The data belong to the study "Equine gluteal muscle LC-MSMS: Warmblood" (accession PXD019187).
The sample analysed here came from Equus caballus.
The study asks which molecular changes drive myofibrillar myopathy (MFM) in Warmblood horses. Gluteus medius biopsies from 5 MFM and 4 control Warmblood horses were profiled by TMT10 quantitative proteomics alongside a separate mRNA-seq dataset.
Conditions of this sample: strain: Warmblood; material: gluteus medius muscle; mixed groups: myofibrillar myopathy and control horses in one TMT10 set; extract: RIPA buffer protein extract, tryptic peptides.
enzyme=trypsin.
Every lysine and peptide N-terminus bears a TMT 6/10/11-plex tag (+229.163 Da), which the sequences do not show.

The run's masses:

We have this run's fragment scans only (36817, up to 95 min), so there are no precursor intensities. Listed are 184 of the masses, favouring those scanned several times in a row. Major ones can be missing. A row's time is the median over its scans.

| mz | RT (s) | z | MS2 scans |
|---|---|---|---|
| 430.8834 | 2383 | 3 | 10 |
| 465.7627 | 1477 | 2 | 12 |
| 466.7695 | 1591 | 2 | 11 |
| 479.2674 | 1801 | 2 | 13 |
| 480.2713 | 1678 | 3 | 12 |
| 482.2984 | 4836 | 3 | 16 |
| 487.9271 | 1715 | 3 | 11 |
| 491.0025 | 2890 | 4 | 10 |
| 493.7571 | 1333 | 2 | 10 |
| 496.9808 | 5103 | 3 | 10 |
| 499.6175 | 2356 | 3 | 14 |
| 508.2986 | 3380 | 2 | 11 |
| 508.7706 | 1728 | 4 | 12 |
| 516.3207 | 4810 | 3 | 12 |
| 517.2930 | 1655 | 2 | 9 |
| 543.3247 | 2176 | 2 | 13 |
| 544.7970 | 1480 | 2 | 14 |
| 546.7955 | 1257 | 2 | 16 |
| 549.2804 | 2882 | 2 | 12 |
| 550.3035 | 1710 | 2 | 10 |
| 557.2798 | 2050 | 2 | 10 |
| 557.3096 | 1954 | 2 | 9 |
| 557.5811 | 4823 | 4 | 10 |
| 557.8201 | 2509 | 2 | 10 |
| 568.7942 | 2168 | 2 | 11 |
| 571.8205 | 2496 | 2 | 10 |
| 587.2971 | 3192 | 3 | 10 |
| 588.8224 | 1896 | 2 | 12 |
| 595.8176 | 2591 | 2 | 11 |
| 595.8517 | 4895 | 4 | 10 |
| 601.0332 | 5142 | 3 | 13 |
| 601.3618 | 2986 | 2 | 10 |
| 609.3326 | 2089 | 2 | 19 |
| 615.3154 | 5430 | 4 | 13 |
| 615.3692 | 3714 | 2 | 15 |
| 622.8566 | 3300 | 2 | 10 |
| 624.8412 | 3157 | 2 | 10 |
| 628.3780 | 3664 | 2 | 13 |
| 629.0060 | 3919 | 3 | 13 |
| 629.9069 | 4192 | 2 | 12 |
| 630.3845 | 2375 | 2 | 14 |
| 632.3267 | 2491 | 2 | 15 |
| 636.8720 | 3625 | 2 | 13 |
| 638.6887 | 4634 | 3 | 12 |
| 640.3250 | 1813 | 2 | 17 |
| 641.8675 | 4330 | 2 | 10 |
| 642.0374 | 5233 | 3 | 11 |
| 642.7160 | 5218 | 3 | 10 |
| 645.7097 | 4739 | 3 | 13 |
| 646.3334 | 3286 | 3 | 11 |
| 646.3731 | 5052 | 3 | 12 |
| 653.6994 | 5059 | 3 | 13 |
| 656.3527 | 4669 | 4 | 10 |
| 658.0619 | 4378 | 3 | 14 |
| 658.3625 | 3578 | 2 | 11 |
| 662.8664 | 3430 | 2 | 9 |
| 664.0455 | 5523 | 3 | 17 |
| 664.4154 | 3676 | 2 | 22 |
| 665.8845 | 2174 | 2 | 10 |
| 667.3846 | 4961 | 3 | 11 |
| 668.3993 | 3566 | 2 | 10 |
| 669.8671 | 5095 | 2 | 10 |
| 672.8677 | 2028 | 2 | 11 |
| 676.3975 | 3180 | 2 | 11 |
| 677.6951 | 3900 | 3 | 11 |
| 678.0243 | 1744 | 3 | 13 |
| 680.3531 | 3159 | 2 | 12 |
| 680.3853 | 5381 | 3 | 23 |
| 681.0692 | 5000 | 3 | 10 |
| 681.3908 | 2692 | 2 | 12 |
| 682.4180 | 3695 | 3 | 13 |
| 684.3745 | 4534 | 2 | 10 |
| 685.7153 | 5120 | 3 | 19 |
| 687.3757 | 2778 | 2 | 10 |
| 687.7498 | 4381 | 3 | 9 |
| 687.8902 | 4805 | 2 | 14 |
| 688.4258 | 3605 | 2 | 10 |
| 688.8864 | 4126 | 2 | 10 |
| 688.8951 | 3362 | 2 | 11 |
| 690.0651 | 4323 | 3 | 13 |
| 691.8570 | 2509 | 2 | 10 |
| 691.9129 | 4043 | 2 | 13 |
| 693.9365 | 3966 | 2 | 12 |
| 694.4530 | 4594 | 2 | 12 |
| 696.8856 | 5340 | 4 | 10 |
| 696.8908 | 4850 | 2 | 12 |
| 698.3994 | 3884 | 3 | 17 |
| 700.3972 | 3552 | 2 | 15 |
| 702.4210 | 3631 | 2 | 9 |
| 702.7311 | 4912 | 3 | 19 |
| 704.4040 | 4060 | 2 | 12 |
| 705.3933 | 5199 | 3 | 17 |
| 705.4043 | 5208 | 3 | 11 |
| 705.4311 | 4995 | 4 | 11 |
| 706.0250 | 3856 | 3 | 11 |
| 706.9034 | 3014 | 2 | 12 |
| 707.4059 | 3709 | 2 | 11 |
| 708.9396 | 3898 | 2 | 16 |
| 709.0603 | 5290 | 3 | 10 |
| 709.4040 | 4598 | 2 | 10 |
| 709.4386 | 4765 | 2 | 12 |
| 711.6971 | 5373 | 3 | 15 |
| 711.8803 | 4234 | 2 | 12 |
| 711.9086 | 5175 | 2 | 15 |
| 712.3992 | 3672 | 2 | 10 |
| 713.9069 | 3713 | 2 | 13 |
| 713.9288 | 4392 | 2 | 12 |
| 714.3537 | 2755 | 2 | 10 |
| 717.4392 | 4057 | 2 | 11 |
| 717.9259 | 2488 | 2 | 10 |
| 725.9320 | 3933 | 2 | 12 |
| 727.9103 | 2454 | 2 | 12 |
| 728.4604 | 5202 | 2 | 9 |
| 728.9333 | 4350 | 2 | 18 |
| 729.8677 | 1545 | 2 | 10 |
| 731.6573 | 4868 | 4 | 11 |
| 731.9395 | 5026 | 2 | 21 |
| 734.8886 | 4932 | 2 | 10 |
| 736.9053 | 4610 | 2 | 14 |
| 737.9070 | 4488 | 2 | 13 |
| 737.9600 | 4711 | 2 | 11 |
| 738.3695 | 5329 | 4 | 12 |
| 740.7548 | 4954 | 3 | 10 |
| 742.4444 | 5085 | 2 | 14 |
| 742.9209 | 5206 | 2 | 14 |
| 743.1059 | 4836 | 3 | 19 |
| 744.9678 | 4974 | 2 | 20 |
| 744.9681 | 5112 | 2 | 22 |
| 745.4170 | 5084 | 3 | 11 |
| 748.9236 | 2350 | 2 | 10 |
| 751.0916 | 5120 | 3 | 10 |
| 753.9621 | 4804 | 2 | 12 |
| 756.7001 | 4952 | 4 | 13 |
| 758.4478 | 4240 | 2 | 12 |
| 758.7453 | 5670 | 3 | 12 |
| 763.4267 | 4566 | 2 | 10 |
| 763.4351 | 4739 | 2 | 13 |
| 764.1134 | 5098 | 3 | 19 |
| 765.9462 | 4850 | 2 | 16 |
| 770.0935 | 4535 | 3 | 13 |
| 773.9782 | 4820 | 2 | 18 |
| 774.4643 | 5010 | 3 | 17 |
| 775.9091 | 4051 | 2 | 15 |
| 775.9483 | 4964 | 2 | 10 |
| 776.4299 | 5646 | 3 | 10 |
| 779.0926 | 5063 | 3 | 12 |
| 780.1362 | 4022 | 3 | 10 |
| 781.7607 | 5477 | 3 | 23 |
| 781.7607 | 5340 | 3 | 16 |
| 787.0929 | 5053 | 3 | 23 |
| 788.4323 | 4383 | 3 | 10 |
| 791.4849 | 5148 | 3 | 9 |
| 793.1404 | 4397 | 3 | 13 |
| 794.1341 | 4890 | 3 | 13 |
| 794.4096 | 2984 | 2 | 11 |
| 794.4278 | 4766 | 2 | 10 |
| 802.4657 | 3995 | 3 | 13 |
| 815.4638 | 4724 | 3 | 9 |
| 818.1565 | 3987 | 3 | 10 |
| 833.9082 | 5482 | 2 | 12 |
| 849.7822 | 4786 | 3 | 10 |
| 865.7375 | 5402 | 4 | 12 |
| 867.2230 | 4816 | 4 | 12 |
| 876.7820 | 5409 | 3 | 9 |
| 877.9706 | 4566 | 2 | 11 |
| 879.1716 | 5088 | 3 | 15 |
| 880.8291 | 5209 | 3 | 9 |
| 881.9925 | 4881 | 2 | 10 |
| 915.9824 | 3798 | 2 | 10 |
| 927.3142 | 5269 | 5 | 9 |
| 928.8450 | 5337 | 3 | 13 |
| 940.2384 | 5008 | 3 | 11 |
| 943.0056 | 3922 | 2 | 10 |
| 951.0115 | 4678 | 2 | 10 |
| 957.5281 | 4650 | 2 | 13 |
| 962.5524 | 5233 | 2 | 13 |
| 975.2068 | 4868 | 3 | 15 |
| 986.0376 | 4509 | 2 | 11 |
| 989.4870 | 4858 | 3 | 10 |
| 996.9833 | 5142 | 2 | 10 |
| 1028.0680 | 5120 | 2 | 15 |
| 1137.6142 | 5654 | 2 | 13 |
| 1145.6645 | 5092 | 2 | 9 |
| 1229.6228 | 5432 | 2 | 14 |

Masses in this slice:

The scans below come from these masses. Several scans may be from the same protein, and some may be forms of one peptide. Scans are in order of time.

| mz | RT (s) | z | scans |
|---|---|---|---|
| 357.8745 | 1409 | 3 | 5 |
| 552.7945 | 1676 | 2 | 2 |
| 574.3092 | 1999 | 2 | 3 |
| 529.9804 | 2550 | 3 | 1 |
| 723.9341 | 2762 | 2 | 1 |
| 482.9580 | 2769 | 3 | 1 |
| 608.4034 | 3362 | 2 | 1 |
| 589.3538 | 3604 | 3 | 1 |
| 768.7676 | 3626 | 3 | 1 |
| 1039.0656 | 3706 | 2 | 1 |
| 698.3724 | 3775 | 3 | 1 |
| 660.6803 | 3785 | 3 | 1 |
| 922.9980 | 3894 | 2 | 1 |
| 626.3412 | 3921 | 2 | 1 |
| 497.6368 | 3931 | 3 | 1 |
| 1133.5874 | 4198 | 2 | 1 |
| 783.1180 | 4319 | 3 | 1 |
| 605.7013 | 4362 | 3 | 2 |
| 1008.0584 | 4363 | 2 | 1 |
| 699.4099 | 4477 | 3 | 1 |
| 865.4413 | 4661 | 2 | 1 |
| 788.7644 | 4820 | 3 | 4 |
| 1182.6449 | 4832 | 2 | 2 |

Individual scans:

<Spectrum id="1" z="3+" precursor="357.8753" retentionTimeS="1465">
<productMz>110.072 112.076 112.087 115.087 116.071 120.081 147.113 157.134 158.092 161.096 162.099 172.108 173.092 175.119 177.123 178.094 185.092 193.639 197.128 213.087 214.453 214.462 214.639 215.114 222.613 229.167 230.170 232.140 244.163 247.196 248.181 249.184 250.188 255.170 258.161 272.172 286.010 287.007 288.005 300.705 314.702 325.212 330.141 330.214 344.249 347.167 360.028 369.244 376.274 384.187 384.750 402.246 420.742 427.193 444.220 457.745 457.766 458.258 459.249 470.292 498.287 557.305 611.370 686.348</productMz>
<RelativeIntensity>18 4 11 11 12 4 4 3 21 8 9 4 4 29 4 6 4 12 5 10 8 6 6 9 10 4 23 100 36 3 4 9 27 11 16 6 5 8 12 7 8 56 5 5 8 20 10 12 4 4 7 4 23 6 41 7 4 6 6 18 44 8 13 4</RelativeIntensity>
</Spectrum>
Marked peaks: y2 232.140 | b2-NH3 498.287 | y4 444.220 | y1 175.119 | b5++ 420.742 | intact tag 230.170 | y1-NH3 158.092 | y3 347.167 | b2++ 258.161 | b3-NH3 611.370 | b1++ 193.639 | immonium R-NH3 112.087 | int. PD 213.087 | y4++ 222.613 | y2-NH3 215.114 | y5 557.305 | b3++ 314.702 | y4-NH3 427.193 | y3-NH3 330.141 | y6 686.348 | int. PD-CO 185.092
Ranked matches:
  RELPDGR: firm
From: Titin (TTN, A0A5F5PKC5)

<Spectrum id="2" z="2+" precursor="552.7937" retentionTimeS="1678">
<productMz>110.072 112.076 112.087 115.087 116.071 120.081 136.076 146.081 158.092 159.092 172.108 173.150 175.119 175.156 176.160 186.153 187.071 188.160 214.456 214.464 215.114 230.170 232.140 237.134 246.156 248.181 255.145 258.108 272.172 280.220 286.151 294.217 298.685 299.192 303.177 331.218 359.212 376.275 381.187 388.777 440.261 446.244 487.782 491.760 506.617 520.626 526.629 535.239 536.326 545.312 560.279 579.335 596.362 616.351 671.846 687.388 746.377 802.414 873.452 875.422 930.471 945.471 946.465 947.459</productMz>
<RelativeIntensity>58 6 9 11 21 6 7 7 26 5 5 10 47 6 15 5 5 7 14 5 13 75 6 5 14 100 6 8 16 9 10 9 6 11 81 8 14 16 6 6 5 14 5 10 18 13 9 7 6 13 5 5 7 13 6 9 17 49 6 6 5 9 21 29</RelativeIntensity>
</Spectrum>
Marked peaks: y3 303.177 | intact tag 230.170 | b6 802.414 | y1 175.119 | y1-NH3 158.092 | y8 746.377 | b2 446.244 | b1 359.212 | b3 545.312 | b4 616.351 | y2-NH3 215.114 | y3-NH3 286.151 | immonium R-NH3 112.087 | b5 687.388 | int. AAD 258.108 | a1 331.218 | b7 873.452 | y2 232.140 | b8 930.471 | y6 560.279
Ranked matches:
  ESVAADAGR: firm
From: Titin (TTN, A0A5F5PKC5)

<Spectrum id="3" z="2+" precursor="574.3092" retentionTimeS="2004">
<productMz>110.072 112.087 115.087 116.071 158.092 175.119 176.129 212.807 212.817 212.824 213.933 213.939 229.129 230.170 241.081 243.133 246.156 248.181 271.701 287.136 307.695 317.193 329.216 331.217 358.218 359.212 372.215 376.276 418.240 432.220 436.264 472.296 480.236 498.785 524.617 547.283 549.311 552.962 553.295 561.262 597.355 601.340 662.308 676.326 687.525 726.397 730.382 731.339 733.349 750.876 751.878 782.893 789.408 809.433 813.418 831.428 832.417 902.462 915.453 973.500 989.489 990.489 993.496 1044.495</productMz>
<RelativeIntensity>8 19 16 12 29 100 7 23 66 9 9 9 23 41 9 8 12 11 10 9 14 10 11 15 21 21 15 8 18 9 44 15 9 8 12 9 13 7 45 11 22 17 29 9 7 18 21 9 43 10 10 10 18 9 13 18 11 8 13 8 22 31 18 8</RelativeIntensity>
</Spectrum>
Marked peaks: y1 175.119 | intact tag 230.170 | y1-NH3 158.092 | y2-NH3 229.129 | b4 730.382 | b1 359.212 | immonium R-NH3 112.087 | b5 831.428 | y7 789.408 | y4 418.240 | b3 601.340 | a1 331.217 | b2 472.296 | b5-H2O 813.418 | y2 246.156 | y3 317.193 | y5 547.283 | y6 676.326 | b7 973.500 | b6 902.462
Ranked matches:
  ELEETAAR: firm
From: Titin (TTN, A0A5F5PKC5)

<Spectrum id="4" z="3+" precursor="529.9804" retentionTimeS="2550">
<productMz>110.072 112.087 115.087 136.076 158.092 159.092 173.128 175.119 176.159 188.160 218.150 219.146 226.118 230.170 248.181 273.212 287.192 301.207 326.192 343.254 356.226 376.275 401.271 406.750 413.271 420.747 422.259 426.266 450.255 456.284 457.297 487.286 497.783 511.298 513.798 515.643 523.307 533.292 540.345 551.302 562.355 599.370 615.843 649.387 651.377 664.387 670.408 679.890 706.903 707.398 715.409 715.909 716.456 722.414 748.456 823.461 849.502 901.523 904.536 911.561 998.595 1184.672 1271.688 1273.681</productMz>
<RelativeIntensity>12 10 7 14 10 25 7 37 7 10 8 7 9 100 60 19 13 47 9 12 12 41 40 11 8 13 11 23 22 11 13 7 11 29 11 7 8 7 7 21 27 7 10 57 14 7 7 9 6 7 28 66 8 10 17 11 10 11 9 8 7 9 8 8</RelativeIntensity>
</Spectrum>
Marked peaks: intact tag 230.170 | y3 649.387 | y1 376.275 | y2 562.355 | immonium W 159.092 | b2-NH3 426.266 | y4 748.456 | y9++ 651.377 | b6++ 420.747 | b1 287.192 | b6-NH3 823.461 | b8++ 513.798 | b5-NH3 722.414 | y5 849.502 | immonium R-NH3 112.087 | b4-NH3++ 326.192 | b3 540.345
Ranked matches:
  GRPQATVSWK: firm
From: Titin (TTN, A0A5F5PKC5)

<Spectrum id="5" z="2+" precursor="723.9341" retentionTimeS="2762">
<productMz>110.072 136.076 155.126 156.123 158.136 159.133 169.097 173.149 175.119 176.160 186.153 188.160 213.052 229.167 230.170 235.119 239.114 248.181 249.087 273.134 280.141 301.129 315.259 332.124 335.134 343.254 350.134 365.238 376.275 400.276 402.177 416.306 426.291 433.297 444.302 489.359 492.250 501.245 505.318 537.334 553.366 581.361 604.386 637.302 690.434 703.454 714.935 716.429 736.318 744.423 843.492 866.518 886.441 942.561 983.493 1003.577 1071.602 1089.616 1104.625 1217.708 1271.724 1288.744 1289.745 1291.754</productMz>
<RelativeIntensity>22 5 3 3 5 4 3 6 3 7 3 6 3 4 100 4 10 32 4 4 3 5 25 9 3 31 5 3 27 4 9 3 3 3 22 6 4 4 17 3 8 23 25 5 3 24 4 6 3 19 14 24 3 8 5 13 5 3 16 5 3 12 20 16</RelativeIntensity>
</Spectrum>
Marked peaks: intact tag 230.170 | b1 343.254 | y1 376.275 | y3 604.386 | a1 315.259 | y4 703.454 | y5 866.518 | b3 581.361 | immonium H 110.072 | b2 444.302 | b4 744.423 | y2 505.318 | y7 1104.625 | b5 843.492 | y6 1003.577 | int. TH 239.114 | int. THY 402.177 | a3 553.366 | b6 942.561 | a4 716.429 | b7 1071.602 | int. HY 301.129 | immonium Y 136.076 | int. THYV 501.245 | int. HY-CO 273.134 | prec-H2O++ 714.935 | a2 416.306 | b2-H2O 426.291
Ranked matches:
  ITHYVVEK: firm
From: Titin (TTN, A0A5F5PKC5)

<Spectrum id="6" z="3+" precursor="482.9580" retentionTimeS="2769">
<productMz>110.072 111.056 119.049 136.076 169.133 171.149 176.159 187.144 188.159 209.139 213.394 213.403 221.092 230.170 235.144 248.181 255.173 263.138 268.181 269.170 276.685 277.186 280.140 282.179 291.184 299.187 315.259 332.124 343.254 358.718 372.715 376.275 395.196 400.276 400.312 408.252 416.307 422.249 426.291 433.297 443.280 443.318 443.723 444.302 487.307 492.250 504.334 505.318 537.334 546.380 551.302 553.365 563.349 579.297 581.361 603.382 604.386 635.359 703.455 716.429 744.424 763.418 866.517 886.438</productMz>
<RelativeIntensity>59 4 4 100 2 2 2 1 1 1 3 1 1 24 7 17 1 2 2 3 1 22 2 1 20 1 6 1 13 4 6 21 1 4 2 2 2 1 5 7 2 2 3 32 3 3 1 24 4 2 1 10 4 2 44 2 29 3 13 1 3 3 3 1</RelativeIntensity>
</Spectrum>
Same neutral mass as scan 5, in a different charge state and at about the same time. Recurring here: scan 5's b2, b3, b4, y1, y2, y3, y4 and y5.
Marked peaks: immonium Y 136.076 | immonium H 110.072 | b3 581.361 | b2 444.302 | y3 604.386 | y2 505.318 | intact tag 230.170 | y1 376.275 | b3++ 291.184 | b1 343.254 | y4 703.455 | a3 553.365 | int. YV-CO 235.144 | a1 315.259 | b4++ 372.715 | b2-H2O 426.291 | b3-H2O 563.349 | y2-H2O 487.307 | b4 744.424 | y5 866.517 | a2 416.307 | int. YV 263.138 | b3-H2O++ 282.179 | a4 716.429 | b5++ 422.249
Ranked matches:
  ITHYVVEK: firm
From: Titin (TTN, A0A5F5PKC5)

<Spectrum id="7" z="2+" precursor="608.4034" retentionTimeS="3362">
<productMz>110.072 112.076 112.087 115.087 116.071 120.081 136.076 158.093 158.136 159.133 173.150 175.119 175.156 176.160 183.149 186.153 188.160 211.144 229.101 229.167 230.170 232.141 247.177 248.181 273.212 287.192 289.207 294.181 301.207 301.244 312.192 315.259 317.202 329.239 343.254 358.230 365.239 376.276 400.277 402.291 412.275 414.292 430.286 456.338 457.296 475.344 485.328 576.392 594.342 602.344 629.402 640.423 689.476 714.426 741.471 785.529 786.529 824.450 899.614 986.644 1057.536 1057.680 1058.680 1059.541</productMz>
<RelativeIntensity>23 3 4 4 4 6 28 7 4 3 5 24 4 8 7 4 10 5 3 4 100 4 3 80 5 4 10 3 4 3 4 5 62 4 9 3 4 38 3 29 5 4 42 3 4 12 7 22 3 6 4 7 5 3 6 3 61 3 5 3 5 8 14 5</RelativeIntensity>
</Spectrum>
Marked peaks: intact tag 230.170 | b1 317.202 | y5 786.529 | b2 430.286 | y1 376.276 | a2 402.291 | y3 576.392 | y2 475.344 | a1 289.207 | b4 640.423 | b5 741.471 | y6 899.614 | y4 689.476 | b2-H2O 412.275 | int. PIT 312.192 | int. PIT-H2O 294.181
Ranked matches:
  SIPITVK: firm
From: Titin (TTN, A0A5F5PKC5)

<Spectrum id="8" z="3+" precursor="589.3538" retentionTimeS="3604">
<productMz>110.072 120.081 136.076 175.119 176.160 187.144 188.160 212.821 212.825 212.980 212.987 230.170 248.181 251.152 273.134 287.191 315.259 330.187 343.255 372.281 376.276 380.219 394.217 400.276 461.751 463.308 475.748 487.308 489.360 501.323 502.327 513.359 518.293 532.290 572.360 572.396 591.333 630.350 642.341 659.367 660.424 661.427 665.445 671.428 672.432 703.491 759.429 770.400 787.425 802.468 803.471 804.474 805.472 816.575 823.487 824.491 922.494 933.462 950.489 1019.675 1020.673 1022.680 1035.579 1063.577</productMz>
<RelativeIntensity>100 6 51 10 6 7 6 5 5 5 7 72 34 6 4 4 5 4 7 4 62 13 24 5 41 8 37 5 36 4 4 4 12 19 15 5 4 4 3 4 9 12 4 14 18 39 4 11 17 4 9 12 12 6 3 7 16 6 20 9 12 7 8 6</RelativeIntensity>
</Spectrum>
Marked peaks: intact tag 230.170 | y1 376.276 | immonium Y 136.076 | y4 703.491 | b6++ 475.748 | y2 489.360 | b5++ 394.217 | b6 950.489 | b7++ 532.290 | b5 787.425 | a6 922.494 | int. QYIL 518.293 | b5-NH3 770.400 | a7 1035.579 | b7 1063.577 | b2++ 251.152 | y5 816.575 | b6-NH3 933.462 | y3-H2O 572.396 | y5-NH3++ 400.276 | b4 659.367 | b9-H2O++ 630.350 | y3-NH3++ 287.191 | a5 759.429 | b4++ 330.187 | b4-NH3 642.341
Ranked matches:
  RDTGQYILTLK: firm
From: Titin (TTN, A0A5F5PKC5)
Looks chimeric with: LTGAVMHYGNLK (3+), giving b3 501.323 | b4 572.360 | y4 660.424 | b5 671.428 | b6 802.468 | y5 823.487

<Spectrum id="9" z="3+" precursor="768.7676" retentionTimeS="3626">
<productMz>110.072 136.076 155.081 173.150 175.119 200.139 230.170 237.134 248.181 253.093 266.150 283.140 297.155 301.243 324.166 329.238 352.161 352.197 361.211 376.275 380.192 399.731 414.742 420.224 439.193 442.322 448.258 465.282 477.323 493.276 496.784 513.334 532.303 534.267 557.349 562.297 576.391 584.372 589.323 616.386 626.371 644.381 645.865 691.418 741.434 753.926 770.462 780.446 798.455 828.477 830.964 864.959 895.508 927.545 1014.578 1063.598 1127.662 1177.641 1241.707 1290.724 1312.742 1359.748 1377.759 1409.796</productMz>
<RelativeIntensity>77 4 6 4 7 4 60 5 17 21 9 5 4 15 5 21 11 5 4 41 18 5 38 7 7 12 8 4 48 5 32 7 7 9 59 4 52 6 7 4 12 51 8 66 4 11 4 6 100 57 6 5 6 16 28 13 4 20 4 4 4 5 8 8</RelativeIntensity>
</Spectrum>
Marked peaks: b6 798.455 | immonium H 110.072 | y4 691.418 | intact tag 230.170 | b3 557.349 | y5 828.477 | y3 576.391 | b4 644.381 | y2 477.323 | y1 376.275 | y5++ 414.742 | y7 1014.578 | b1 329.238 | int. HD 253.093 | b10 1177.641 | int. PPAN 380.192 | y6 927.545 | a1 301.243 | b9 1063.598 | b2 442.322 | b4-H2O 626.371 | int. VHD 352.161 | y12++ 753.926 | int. PGPPAN 534.267 | int. PPA 266.150 | b12 1377.759 | y11 1409.796 | int. SVHD 439.193 | int. PGPPA 420.224 | y14++ 830.964 | int. PG 155.081 | b7 895.508 | b6-H2O 780.446 | int. PPANI 493.276 | int. VH 237.134 | int. SVH 324.166 | b15++ 864.959 | int. PAN 283.140 | b12-H2O 1359.748 | b11 1290.724 | y9 1241.707 | y8 1127.662 | b5 741.434 | a4 616.386 | y10 1312.742 | a6 770.462
Ranked matches:
  VLDSPGPPANISVHDVTK: firm
From: Titin (TTN, A0A5F5PKC5)

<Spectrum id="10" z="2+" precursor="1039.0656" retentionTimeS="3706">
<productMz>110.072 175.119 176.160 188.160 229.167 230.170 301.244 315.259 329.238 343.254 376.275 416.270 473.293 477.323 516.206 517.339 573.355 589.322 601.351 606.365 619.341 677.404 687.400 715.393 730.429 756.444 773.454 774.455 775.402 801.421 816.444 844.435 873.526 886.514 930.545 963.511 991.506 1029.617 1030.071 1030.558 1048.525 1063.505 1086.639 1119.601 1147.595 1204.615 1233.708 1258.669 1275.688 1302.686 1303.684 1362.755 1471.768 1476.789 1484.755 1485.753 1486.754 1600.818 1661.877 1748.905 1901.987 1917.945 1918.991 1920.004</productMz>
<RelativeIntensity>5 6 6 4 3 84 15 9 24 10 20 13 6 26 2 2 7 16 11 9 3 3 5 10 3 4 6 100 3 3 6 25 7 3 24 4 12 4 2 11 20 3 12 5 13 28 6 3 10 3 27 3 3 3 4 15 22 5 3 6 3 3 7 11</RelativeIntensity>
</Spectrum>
Marked peaks: y5 774.455 | intact tag 230.170 | b10 1204.615 | b11 1303.684 | y2 477.323 | b6 844.435 | y7 930.545 | b1 329.238 | y1 376.275 | b8 1048.525 | a1 301.244 | b2 416.270 | b9 1147.595 | y9 1086.639 | b7 991.506 | b4 601.351 | prec-NH3++ 1030.558 | a11 1275.688 | b5 715.393 | y3 606.365 | y6 873.526 | a4 573.355 | a6 816.444 | y10 1233.708 | b3 473.293 | y15 1748.905 | a9 1119.601 | b14 1600.818 | a5 687.400 | y5-H2O 756.444 | a7 963.511 | y8 1029.617 | y12 1476.789 | y4 677.404 | b13 1471.768 | y14 1661.877 | y11 1362.755 | prec-H2O++ 1030.071
Ranked matches:
  VSGQNEFGVGVPAETK: firm
From: Titin (TTN, A0A5F5PKC5)

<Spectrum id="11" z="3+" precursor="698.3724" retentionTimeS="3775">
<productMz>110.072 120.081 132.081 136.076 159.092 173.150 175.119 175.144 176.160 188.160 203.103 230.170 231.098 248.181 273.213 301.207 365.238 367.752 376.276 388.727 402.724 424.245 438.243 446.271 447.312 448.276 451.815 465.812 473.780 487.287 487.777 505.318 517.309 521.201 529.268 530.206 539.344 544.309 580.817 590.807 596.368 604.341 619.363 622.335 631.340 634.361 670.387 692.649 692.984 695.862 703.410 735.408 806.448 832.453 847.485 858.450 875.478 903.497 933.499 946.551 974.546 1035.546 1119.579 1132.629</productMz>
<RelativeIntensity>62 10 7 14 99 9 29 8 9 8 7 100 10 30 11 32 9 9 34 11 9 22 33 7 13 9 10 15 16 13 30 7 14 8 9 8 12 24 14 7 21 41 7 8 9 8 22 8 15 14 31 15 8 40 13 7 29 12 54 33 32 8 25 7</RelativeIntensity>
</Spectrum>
Marked peaks: intact tag 230.170 | immonium W 159.092 | y9 933.499 | y6 604.341 | y8 832.453 | a7 946.551 | b6++ 438.243 | b7 974.546 | b7++ 487.777 | y1 175.119 | b6 875.478 | y10 1119.579 | y5 517.309 | b8++ 580.817 | b10++ 695.862 | a6 847.485 | int. ET 231.098 | b9++ 631.340 | b5++ 402.724 | b9-H2O++ 622.335 | y4 446.271 | int. ET-CO 203.103 | b6-NH3 858.450
Ranked matches:
  RETSTAVWTEVSATVAR: firm
From: Titin (TTN, A0A5F5PKC5)
Looks chimeric with: KFPVFNPATEEK (3+), giving y1 376.276 | y2 505.318 | y3 634.361 | y4 735.408 | y5 806.448 | y6 903.497

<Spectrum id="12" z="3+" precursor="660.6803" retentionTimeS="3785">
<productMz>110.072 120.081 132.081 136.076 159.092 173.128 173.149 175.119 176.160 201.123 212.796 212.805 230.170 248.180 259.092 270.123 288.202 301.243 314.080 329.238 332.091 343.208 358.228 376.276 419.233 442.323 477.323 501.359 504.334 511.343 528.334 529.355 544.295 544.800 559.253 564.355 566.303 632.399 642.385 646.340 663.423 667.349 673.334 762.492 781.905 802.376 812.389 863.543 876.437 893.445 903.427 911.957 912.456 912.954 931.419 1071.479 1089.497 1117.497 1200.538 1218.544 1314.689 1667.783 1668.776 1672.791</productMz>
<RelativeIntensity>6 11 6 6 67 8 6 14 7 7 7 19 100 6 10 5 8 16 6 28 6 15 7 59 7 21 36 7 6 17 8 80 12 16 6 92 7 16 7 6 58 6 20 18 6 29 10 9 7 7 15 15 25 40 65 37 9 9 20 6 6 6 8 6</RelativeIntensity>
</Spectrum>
Marked peaks: intact tag 230.170 | y3 564.355 | immonium W 159.092 | b6 931.419 | y1 376.276 | y4 663.423 | y2 477.323 | b5 802.376 | b4 673.334 | b8-H2O 1200.538 | y5 762.492 | a6 903.427 | b3 544.295 | int. EE 259.092 | b7 1117.497 | y6 863.543 | a7 1089.497 | int. TV-CO 173.128 | b1 358.228 | int. TV 201.123 | b8 1218.544
Ranked matches:
  QGEEEEWTVVSTK: firm
From: Titin (TTN, A0A5F5PKC5)

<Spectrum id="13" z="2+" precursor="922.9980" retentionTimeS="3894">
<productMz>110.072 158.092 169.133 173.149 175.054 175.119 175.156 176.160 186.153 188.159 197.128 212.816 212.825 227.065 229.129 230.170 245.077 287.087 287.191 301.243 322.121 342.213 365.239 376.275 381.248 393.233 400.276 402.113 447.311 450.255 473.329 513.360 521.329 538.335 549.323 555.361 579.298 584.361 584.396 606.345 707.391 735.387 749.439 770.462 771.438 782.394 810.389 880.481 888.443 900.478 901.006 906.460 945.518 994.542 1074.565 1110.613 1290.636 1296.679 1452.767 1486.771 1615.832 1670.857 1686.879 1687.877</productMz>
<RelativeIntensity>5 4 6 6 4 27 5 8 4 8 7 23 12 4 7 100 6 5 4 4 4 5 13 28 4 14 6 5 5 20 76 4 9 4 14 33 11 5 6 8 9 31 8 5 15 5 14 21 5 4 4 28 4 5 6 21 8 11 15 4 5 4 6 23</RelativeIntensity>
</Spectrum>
Marked peaks: intact tag 230.170 | y5 555.361 | b5 735.387 | y1 175.119 | y10 1110.613 | b2 450.255 | y7 771.438 | y14 1452.767 | b1 393.233 | b3 549.323 | a1 365.239 | y12 1296.679 | a3 521.329 | a5 707.391 | b4 606.345 | b10 1290.636 | y2-NH3 229.129 | b8 1074.565 | y3-NH3 342.213 | b12 1486.771 | int. PVIA 381.248 | b7 945.518 | y5-NH3 538.335 | y8 900.478 | y1-NH3 158.092
Ranked matches:
  YGVGEPLESEPVIAR: firm
From: Titin (TTN, A0A5F5PKC5)

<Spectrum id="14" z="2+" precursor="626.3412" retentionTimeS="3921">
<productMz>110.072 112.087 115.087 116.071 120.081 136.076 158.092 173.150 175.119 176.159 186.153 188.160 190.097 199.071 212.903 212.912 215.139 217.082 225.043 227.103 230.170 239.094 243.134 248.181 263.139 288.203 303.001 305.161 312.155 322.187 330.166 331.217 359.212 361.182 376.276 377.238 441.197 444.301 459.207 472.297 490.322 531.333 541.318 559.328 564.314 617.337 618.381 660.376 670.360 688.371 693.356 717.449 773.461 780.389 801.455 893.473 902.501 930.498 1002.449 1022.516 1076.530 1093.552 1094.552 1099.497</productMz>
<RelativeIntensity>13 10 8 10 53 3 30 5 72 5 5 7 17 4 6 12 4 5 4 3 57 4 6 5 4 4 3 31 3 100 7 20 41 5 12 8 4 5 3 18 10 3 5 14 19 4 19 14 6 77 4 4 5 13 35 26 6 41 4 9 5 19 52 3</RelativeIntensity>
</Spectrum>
Marked peaks: y2 322.187 | b4 688.371 | y1 175.119 | intact tag 230.170 | immonium F 120.081 | b1 359.212 | b6 930.498 | b5 801.455 | y2-NH3 305.161 | y1-NH3 158.092 | y7 893.473 | a1 331.217 | y4 564.314 | b2 472.297 | b3 559.328 | a4 660.376 | y6 780.389 | immonium R-NH3 112.087 | int. LSE 330.166 | a6 902.501 | b4-H2O 670.360 | int. EL 243.134 | a5 773.461 | a2 444.301 | int. SE 217.082 | b3-H2O 541.318 | y5 693.356 | int. EL-CO 215.139 | prec-H2O++ 617.337 | int. SE-H2O 199.071 | int. SELE 459.207 | a3 531.333 | int. LSE-H2O 312.155
Ranked matches:
  ELSELEFR: firm
From: Titin (TTN, A0A5F5PKC5)

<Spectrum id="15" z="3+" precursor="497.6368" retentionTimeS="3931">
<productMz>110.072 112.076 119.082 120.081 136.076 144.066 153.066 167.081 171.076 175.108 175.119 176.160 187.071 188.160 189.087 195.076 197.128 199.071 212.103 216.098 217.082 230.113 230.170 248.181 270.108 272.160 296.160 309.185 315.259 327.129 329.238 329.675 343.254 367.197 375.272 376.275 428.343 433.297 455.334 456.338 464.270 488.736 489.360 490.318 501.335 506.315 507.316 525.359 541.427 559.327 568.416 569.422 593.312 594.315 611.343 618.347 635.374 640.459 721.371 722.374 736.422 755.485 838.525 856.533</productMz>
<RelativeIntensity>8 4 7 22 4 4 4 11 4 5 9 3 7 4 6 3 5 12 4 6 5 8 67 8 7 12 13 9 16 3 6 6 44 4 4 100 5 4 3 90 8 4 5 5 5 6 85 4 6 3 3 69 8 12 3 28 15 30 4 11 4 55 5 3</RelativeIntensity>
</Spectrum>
Marked peaks: y1 376.275 | b2 456.338 | y2 507.316 | b3 569.422 | intact tag 230.170 | b5 755.485 | b1 343.254 | b4 640.459 | y3-NH3 618.347 | a1 315.259 | y3 635.374 | int. DT-H2O 199.071 | int. TQ 230.113 | int. AD 187.071 | a3 541.427 | int. DT-CO 189.087 | b6-H2O 838.525 | a2 428.343 | int. DT 217.082 | int. TQ-H2O 212.103 | y4 736.422 | b6 856.533
Ranked matches:
  ILIADTQMK: firm
From: Titin (TTN, A0A5F5PKC5)

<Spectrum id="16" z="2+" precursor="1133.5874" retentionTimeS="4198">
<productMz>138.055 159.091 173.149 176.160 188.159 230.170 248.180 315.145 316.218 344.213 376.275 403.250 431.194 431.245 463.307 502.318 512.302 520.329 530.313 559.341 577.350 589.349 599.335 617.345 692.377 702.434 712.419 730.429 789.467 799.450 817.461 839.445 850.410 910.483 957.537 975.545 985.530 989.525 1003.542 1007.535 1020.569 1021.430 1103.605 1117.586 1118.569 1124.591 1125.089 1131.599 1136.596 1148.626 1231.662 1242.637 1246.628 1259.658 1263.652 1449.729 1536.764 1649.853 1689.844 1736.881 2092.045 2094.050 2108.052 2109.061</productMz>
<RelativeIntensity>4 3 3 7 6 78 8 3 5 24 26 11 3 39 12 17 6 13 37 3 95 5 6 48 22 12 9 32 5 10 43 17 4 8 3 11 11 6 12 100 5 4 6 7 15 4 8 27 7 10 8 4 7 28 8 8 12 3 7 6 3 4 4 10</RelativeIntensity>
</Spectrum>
Marked peaks: y8 1007.535 | y4 577.350 | intact tag 230.170 | b4 617.345 | b6 817.461 | b2 431.245 | b3 530.313 | b5 730.429 | b9 1259.658 | b8 1131.599 | y1 376.275 | b1 344.213 | y5 692.377 | a3 502.318 | y6 839.445 | y9-NH3 1118.569 | y3 520.329 | b7 1003.542 | y2 463.307 | a5 702.434 | y12 1536.764 | a2 403.250 | b7-H2O 985.530 | a7 975.545 | b6-H2O 799.450 | b5-H2O 712.419 | y11 1449.729 | y7 910.483 | y10 1263.652 | prec-NH3++ 1125.089 | a9 1231.662 | y9-H2O 1117.586 | b13 1689.844 | y10-NH3 1246.628 | b4-H2O 599.335 | y14 1736.881 | a8 1103.605 | b3-H2O 512.302 | y8-H2O 989.525 | a1 316.218 | a6 789.467 | a4 589.349 | prec-H2O++ 1124.591 | b9-NH3 1242.637 | int. WQ 315.145 | int. PAFD 431.194 | y13 1649.853 | immonium W 159.091 | y4-H2O 559.341
Ranked matches:
  NSVSLSWQQPAFDGGSK: firm
From: Titin (TTN, A0A5F5PKC5)

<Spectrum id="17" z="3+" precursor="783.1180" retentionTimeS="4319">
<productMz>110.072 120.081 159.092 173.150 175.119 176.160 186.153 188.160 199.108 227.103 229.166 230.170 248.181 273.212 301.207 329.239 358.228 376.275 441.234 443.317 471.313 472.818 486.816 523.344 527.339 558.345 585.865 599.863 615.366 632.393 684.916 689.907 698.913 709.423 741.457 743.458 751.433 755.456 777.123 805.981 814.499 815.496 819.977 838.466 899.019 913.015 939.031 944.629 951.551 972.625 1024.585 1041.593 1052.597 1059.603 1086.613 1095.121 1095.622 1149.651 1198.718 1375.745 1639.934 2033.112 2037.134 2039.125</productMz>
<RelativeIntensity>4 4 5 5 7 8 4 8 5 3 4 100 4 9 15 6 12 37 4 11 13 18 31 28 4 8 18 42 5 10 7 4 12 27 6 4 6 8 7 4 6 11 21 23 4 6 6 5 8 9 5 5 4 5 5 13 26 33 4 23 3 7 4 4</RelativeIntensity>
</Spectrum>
Marked peaks: intact tag 230.170 | b8++ 599.863 | y1 376.275 | y7 1149.651 | b6++ 486.816 | y2 523.344 | y3 709.423 | y9 1375.745 | y4 838.466 | b12++ 819.977 | b1 301.207 | b3 471.313 | b2 358.228 | b10++ 698.913 | a3 443.317 | a1 273.212 | b6 972.625 | b11++ 755.456 | y5 951.551 | b4 558.345 | prec-H2O+++ 777.123 | b13++ 913.015 | y12++ 939.031 | int. PT 199.108 | b5 615.366 | immonium W 159.092 | a6 944.629 | y6 1052.597 | int. EPTI 441.234 | b8 1198.718 | immonium F 120.081 | b10-H2O++ 689.907 | int. PE 227.103
Ranked matches:
  AGISGKPEPTIEWFK: firm
From: Titin (TTN, A0A5F5PKC5)

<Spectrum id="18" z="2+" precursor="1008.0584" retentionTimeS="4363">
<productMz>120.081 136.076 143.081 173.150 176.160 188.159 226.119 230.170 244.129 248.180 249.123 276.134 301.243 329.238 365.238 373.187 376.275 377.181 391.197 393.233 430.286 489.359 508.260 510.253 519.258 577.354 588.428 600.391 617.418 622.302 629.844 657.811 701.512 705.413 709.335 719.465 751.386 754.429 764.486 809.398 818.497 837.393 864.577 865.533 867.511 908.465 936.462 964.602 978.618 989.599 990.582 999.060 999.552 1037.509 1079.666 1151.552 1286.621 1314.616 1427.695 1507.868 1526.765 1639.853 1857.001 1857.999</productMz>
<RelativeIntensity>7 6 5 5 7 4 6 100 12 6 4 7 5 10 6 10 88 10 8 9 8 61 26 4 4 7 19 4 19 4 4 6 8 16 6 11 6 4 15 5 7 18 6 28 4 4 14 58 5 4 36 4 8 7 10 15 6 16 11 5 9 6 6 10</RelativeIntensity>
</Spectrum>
Marked peaks: intact tag 230.170 | y1 376.275 | y2 489.359 | b2 508.260 | y3 588.428 | b6 837.393 | b10 1314.616 | b9 1151.552 | b7 936.462 | b11 1427.695 | y7 1079.666 | b12 1526.765 | b1 393.233 | int. NYI 391.197 | y4 701.512 | prec-NH3++ 999.552 | b8 1037.509 | b5 709.335 | a1 365.238 | y5 864.577 | immonium Y 136.076 | b13 1639.853 | a10 1286.621 | y6 978.618 | y12 1507.868 | a6 809.398 | b4 622.302 | a7 908.465 | prec-H2O++ 999.060
Ranked matches:
  YDGGSQVTNYIVLK: firm
From: Titin (TTN, A0A5F5PKC5)

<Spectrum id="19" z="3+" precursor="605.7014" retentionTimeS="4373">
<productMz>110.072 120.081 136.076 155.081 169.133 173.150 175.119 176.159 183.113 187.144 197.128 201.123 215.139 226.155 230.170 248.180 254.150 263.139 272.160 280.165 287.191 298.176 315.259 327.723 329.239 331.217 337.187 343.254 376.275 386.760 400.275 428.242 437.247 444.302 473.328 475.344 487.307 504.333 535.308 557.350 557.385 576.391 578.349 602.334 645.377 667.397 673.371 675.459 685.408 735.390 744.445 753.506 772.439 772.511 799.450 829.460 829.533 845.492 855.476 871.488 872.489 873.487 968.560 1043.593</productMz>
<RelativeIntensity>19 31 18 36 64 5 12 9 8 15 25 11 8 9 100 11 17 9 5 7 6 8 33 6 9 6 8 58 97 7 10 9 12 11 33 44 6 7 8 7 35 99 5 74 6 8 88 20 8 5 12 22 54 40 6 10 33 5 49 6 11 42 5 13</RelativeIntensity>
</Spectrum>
Marked peaks: intact tag 230.170 | y3 576.391 | y1 376.275 | b5 673.371 | b4 602.334 | int. PV-CO 169.133 | b6 772.439 | b7-H2O 855.476 | y2 475.344 | b7 873.487 | y5 772.511 | int. GP 155.081 | y6 829.533 | int. PV 197.128 | y4 675.459 | int. GPV 254.150 | int. TI-CO 187.144 | b9 1043.593 | a6 744.445 | int. LS 201.123 | b2 400.275 | int. PVT 298.176 | int. TI 215.139 | int. LS-H2O 183.113 | int. PVT-H2O 280.165 | y5++ 386.760 | b3 487.307 | a5 645.377 | b1 287.191 | b8-H2O 968.560 | int. AVT 272.160 | a7 845.492
Ranked matches:
  GLSDAVTIGPVTVK: firm
From: Titin (TTN, A0A5F5PKC5)

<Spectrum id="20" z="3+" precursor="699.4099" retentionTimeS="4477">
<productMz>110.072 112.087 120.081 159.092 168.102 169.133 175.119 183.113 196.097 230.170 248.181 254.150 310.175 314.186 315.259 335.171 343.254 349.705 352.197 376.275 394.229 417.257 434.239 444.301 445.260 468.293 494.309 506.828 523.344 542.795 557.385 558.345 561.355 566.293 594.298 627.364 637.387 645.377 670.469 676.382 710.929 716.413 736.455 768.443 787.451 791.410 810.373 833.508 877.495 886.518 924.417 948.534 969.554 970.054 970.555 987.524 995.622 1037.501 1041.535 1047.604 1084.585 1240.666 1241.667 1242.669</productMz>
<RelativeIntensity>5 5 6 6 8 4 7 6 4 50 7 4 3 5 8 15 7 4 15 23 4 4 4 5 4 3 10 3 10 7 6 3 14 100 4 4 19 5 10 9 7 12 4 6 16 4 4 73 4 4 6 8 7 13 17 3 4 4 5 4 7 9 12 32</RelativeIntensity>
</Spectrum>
Marked peaks: intact tag 230.170 | y1 376.275 | y4 561.355 | b4 670.469 | y5 676.382 | a1 315.259 | b10++ 710.929 | y9 1084.585 | b1 343.254 | y9++ 542.795 | b11++ 768.443 | b3 557.385 | immonium W 159.092 | b2 444.301 | immonium R-NH3 112.087 | y14++ 877.495 | b6-NH3 995.622 | y6 791.410 | b6++ 506.828 | y8 987.524
Ranked matches:
  ITLLWRPPVDDGGAK: firm
From: Titin (TTN, A0A5F5PKC5)

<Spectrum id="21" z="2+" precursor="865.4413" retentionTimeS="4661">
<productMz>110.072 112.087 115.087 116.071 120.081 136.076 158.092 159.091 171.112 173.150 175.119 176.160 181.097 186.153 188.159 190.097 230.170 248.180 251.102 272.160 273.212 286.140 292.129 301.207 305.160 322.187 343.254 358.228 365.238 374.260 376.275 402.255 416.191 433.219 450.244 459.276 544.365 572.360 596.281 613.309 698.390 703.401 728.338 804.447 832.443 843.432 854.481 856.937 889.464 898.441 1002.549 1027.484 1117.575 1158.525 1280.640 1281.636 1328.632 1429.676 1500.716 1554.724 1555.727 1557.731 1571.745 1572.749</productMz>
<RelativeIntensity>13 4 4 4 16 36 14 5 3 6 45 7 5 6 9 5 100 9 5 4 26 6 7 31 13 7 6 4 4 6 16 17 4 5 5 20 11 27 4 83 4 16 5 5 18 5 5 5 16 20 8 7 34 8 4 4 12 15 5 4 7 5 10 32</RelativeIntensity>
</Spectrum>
Marked peaks: intact tag 230.170 | y4 613.309 | y1 175.119 | immonium Y 136.076 | b9 1117.575 | b1 301.207 | b4 572.360 | a1 273.212 | b3 459.276 | y7 898.441 | b6 832.443 | b2 402.255 | immonium F 120.081 | b5 703.401 | b7 889.464 | y12 1429.676 | y1-NH3 158.092 | y2-NH3 305.160 | y11 1328.632 | a4 544.365 | y9 1158.525 | b8 1002.549 | int. YQ 292.129 | y8 1027.484 | y2 322.187 | a2 374.260 | int. GLD 286.140 | y5 728.338 | y3-NH3 433.219 | a6 804.447 | y3 450.244 | int. TGL 272.160 | immonium R-NH3 112.087 | b10 iso1 1281.636 | b10 1280.640 | y4-NH3 596.281 | int. GL 171.112
Ranked matches:
  ATGLMEGLDYQFR: firm
From: Titin (TTN, A0A5F5PKC5)

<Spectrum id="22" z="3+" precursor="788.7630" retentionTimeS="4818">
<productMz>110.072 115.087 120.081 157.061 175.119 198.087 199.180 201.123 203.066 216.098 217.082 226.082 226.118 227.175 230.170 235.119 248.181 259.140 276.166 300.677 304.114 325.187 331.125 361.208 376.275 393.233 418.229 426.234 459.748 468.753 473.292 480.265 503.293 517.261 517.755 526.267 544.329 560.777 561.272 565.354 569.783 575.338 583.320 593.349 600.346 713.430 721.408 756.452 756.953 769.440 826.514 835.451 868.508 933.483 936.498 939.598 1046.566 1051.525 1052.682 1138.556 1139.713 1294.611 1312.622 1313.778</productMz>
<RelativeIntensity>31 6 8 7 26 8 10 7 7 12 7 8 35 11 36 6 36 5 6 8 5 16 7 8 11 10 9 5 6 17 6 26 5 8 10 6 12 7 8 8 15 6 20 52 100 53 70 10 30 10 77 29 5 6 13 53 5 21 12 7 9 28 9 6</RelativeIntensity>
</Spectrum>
Marked peaks: y5 600.346 | y7 826.514 | b4 721.408 | y8 939.598 | y6 713.430 | b3 593.349 | intact tag 230.170 | int. PQ 226.118 | b5 835.451 | b10-H2O 1294.611 | b2 480.265 | y1 175.119 | b7 1051.525 | y5-NH3 583.320 | int. PQV 325.187 | b6 936.498 | y9 1052.682 | int. NT 216.098 | int. LL 227.175 | int. LL-CO 199.180 | b1 393.233 | y10 1139.713 | b10 1312.622 | int. NT-H2O 198.087 | y5++ 300.677 | a3 565.354 | int. SI 201.123 | int. NTD 331.125 | int. DS 203.066 | int. TD 217.082 | b8 1138.556 | b3-H2O 575.338 | y2 276.166 | y12 1313.778 | y4 503.293 | y2-NH3 259.140 | int. TDS 304.114 | int. PQVT 426.234
Ranked matches:
  YSIQNTDSSSLLIIPQVTR: firm
From: Titin (TTN, A0A5F5PKC5)

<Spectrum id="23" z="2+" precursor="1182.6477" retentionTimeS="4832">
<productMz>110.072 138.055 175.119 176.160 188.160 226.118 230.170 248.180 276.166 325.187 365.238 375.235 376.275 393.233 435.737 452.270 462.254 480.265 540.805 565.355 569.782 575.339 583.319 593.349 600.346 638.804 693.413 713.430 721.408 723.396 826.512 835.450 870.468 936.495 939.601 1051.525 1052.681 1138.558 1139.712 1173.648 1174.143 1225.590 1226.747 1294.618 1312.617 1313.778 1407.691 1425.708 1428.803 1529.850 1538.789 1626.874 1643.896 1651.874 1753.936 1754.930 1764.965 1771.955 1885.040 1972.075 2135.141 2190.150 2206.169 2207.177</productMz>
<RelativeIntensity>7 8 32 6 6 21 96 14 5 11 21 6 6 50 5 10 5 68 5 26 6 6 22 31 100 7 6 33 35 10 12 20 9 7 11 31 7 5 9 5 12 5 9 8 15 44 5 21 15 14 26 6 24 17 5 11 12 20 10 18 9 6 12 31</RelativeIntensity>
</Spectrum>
The same neutral mass as scan 22, at another charge and at about the same time. Recurring here: that scan's y2, y5, y6, y7, y8, y9, y10 and y12.
Marked peaks: y5 600.346 | intact tag 230.170 | b2 480.265 | b1 393.233 | y12 1313.778 | b4 721.408 | y6 713.430 | y1 175.119 | b7 1051.525 | b3 593.349 | a3 565.355 | b12 1538.789 | y15 1643.896 | y5-NH3 583.319 | b11 1425.708 | int. PQ 226.118 | a1 365.238 | y16 1771.955 | b5 835.450 | y18 1972.075 | b13 1651.874 | y13 1428.803 | b10 1312.617 | y14 1529.850 | prec-NH3++ 1174.143 | b14 1764.965 | y7 826.512 | int. PQV 325.187 | y16-NH3 1754.930 | y8 939.601 | a2 452.270 | y17 1885.040 | y11 1226.747 | y10 1139.712 | b10-H2O 1294.618 | b6 936.495 | y9 1052.681 | y3 375.235 | b3-H2O 575.339 | a4 693.413 | y15-NH3 1626.874 | b9 1225.590 | y2 276.166 | prec-H2O++ 1173.648 | b8 1138.558 | y16-H2O 1753.936 | b11-H2O 1407.691 | b2-H2O 462.254
Ranked matches:
  YSIQNTDSSSLLIIPQVTR: firm
From: Titin (TTN, A0A5F5PKC5)

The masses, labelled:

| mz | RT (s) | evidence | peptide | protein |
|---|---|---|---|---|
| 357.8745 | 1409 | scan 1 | RELPDGR | TTN |
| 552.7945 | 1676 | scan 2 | ESVAADAGR | TTN |
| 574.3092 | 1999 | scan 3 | ELEETAAR | TTN |
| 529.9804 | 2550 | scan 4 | GRPQATVSWK | TTN |
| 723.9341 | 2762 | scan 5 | ITHYVVEK | TTN |
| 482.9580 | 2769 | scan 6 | ITHYVVEK | TTN |
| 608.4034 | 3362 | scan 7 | SIPITVK | TTN |
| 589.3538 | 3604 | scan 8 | RDTGQYILTLK | TTN |
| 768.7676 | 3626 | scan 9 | VLDSPGPPANISVHDVTK | TTN |
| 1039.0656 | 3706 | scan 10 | VSGQNEFGVGVPAETK | TTN |
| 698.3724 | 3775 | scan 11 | RETSTAVWTEVSATVAR | TTN |
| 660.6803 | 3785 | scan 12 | QGEEEEWTVVSTK | TTN |
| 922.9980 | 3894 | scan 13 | YGVGEPLESEPVIAR | TTN |
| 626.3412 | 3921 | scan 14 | ELSELEFR | TTN |
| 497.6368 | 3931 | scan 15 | ILIADTQMK | TTN |
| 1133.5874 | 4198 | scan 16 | NSVSLSWQQPAFDGGSK | TTN |
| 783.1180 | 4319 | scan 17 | AGISGKPEPTIEWFK | TTN |
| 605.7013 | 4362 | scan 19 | GLSDAVTIGPVTVK | TTN |
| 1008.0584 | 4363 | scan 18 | YDGGSQVTNYIVLK | TTN |
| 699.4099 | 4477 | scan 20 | ITLLWRPPVDDGGAK | TTN |
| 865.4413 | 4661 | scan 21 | ATGLMEGLDYQFR | TTN |
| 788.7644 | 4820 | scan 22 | YSIQNTDSSSLLIIPQVTR | TTN |
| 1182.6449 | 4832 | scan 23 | YSIQNTDSSSLLIIPQVTR | TTN |

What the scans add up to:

- Scans 1, 2, 3, 4, 5, 6, 7, 8, 9, 10, 11, 12, 13, 14, 15, 16, 17, 18, 19, 20, 21, 22 and 23: 21 peptides of Titin (TTN, A0A5F5PKC5). These scans cover residues 25637-25644, 25681-25687, 25772-25786, 26310-26319, 26529-26537, 26614-26620, 26745-26755, 27164-27181, 27241-27256, 27428-27436, 27486-27516, 27672-27688, 27784-27798, 27873-27895, 28097-28109, 28208-28226, 28417-28424, 28432-28445 and 28708-28720 of its 34359 residues.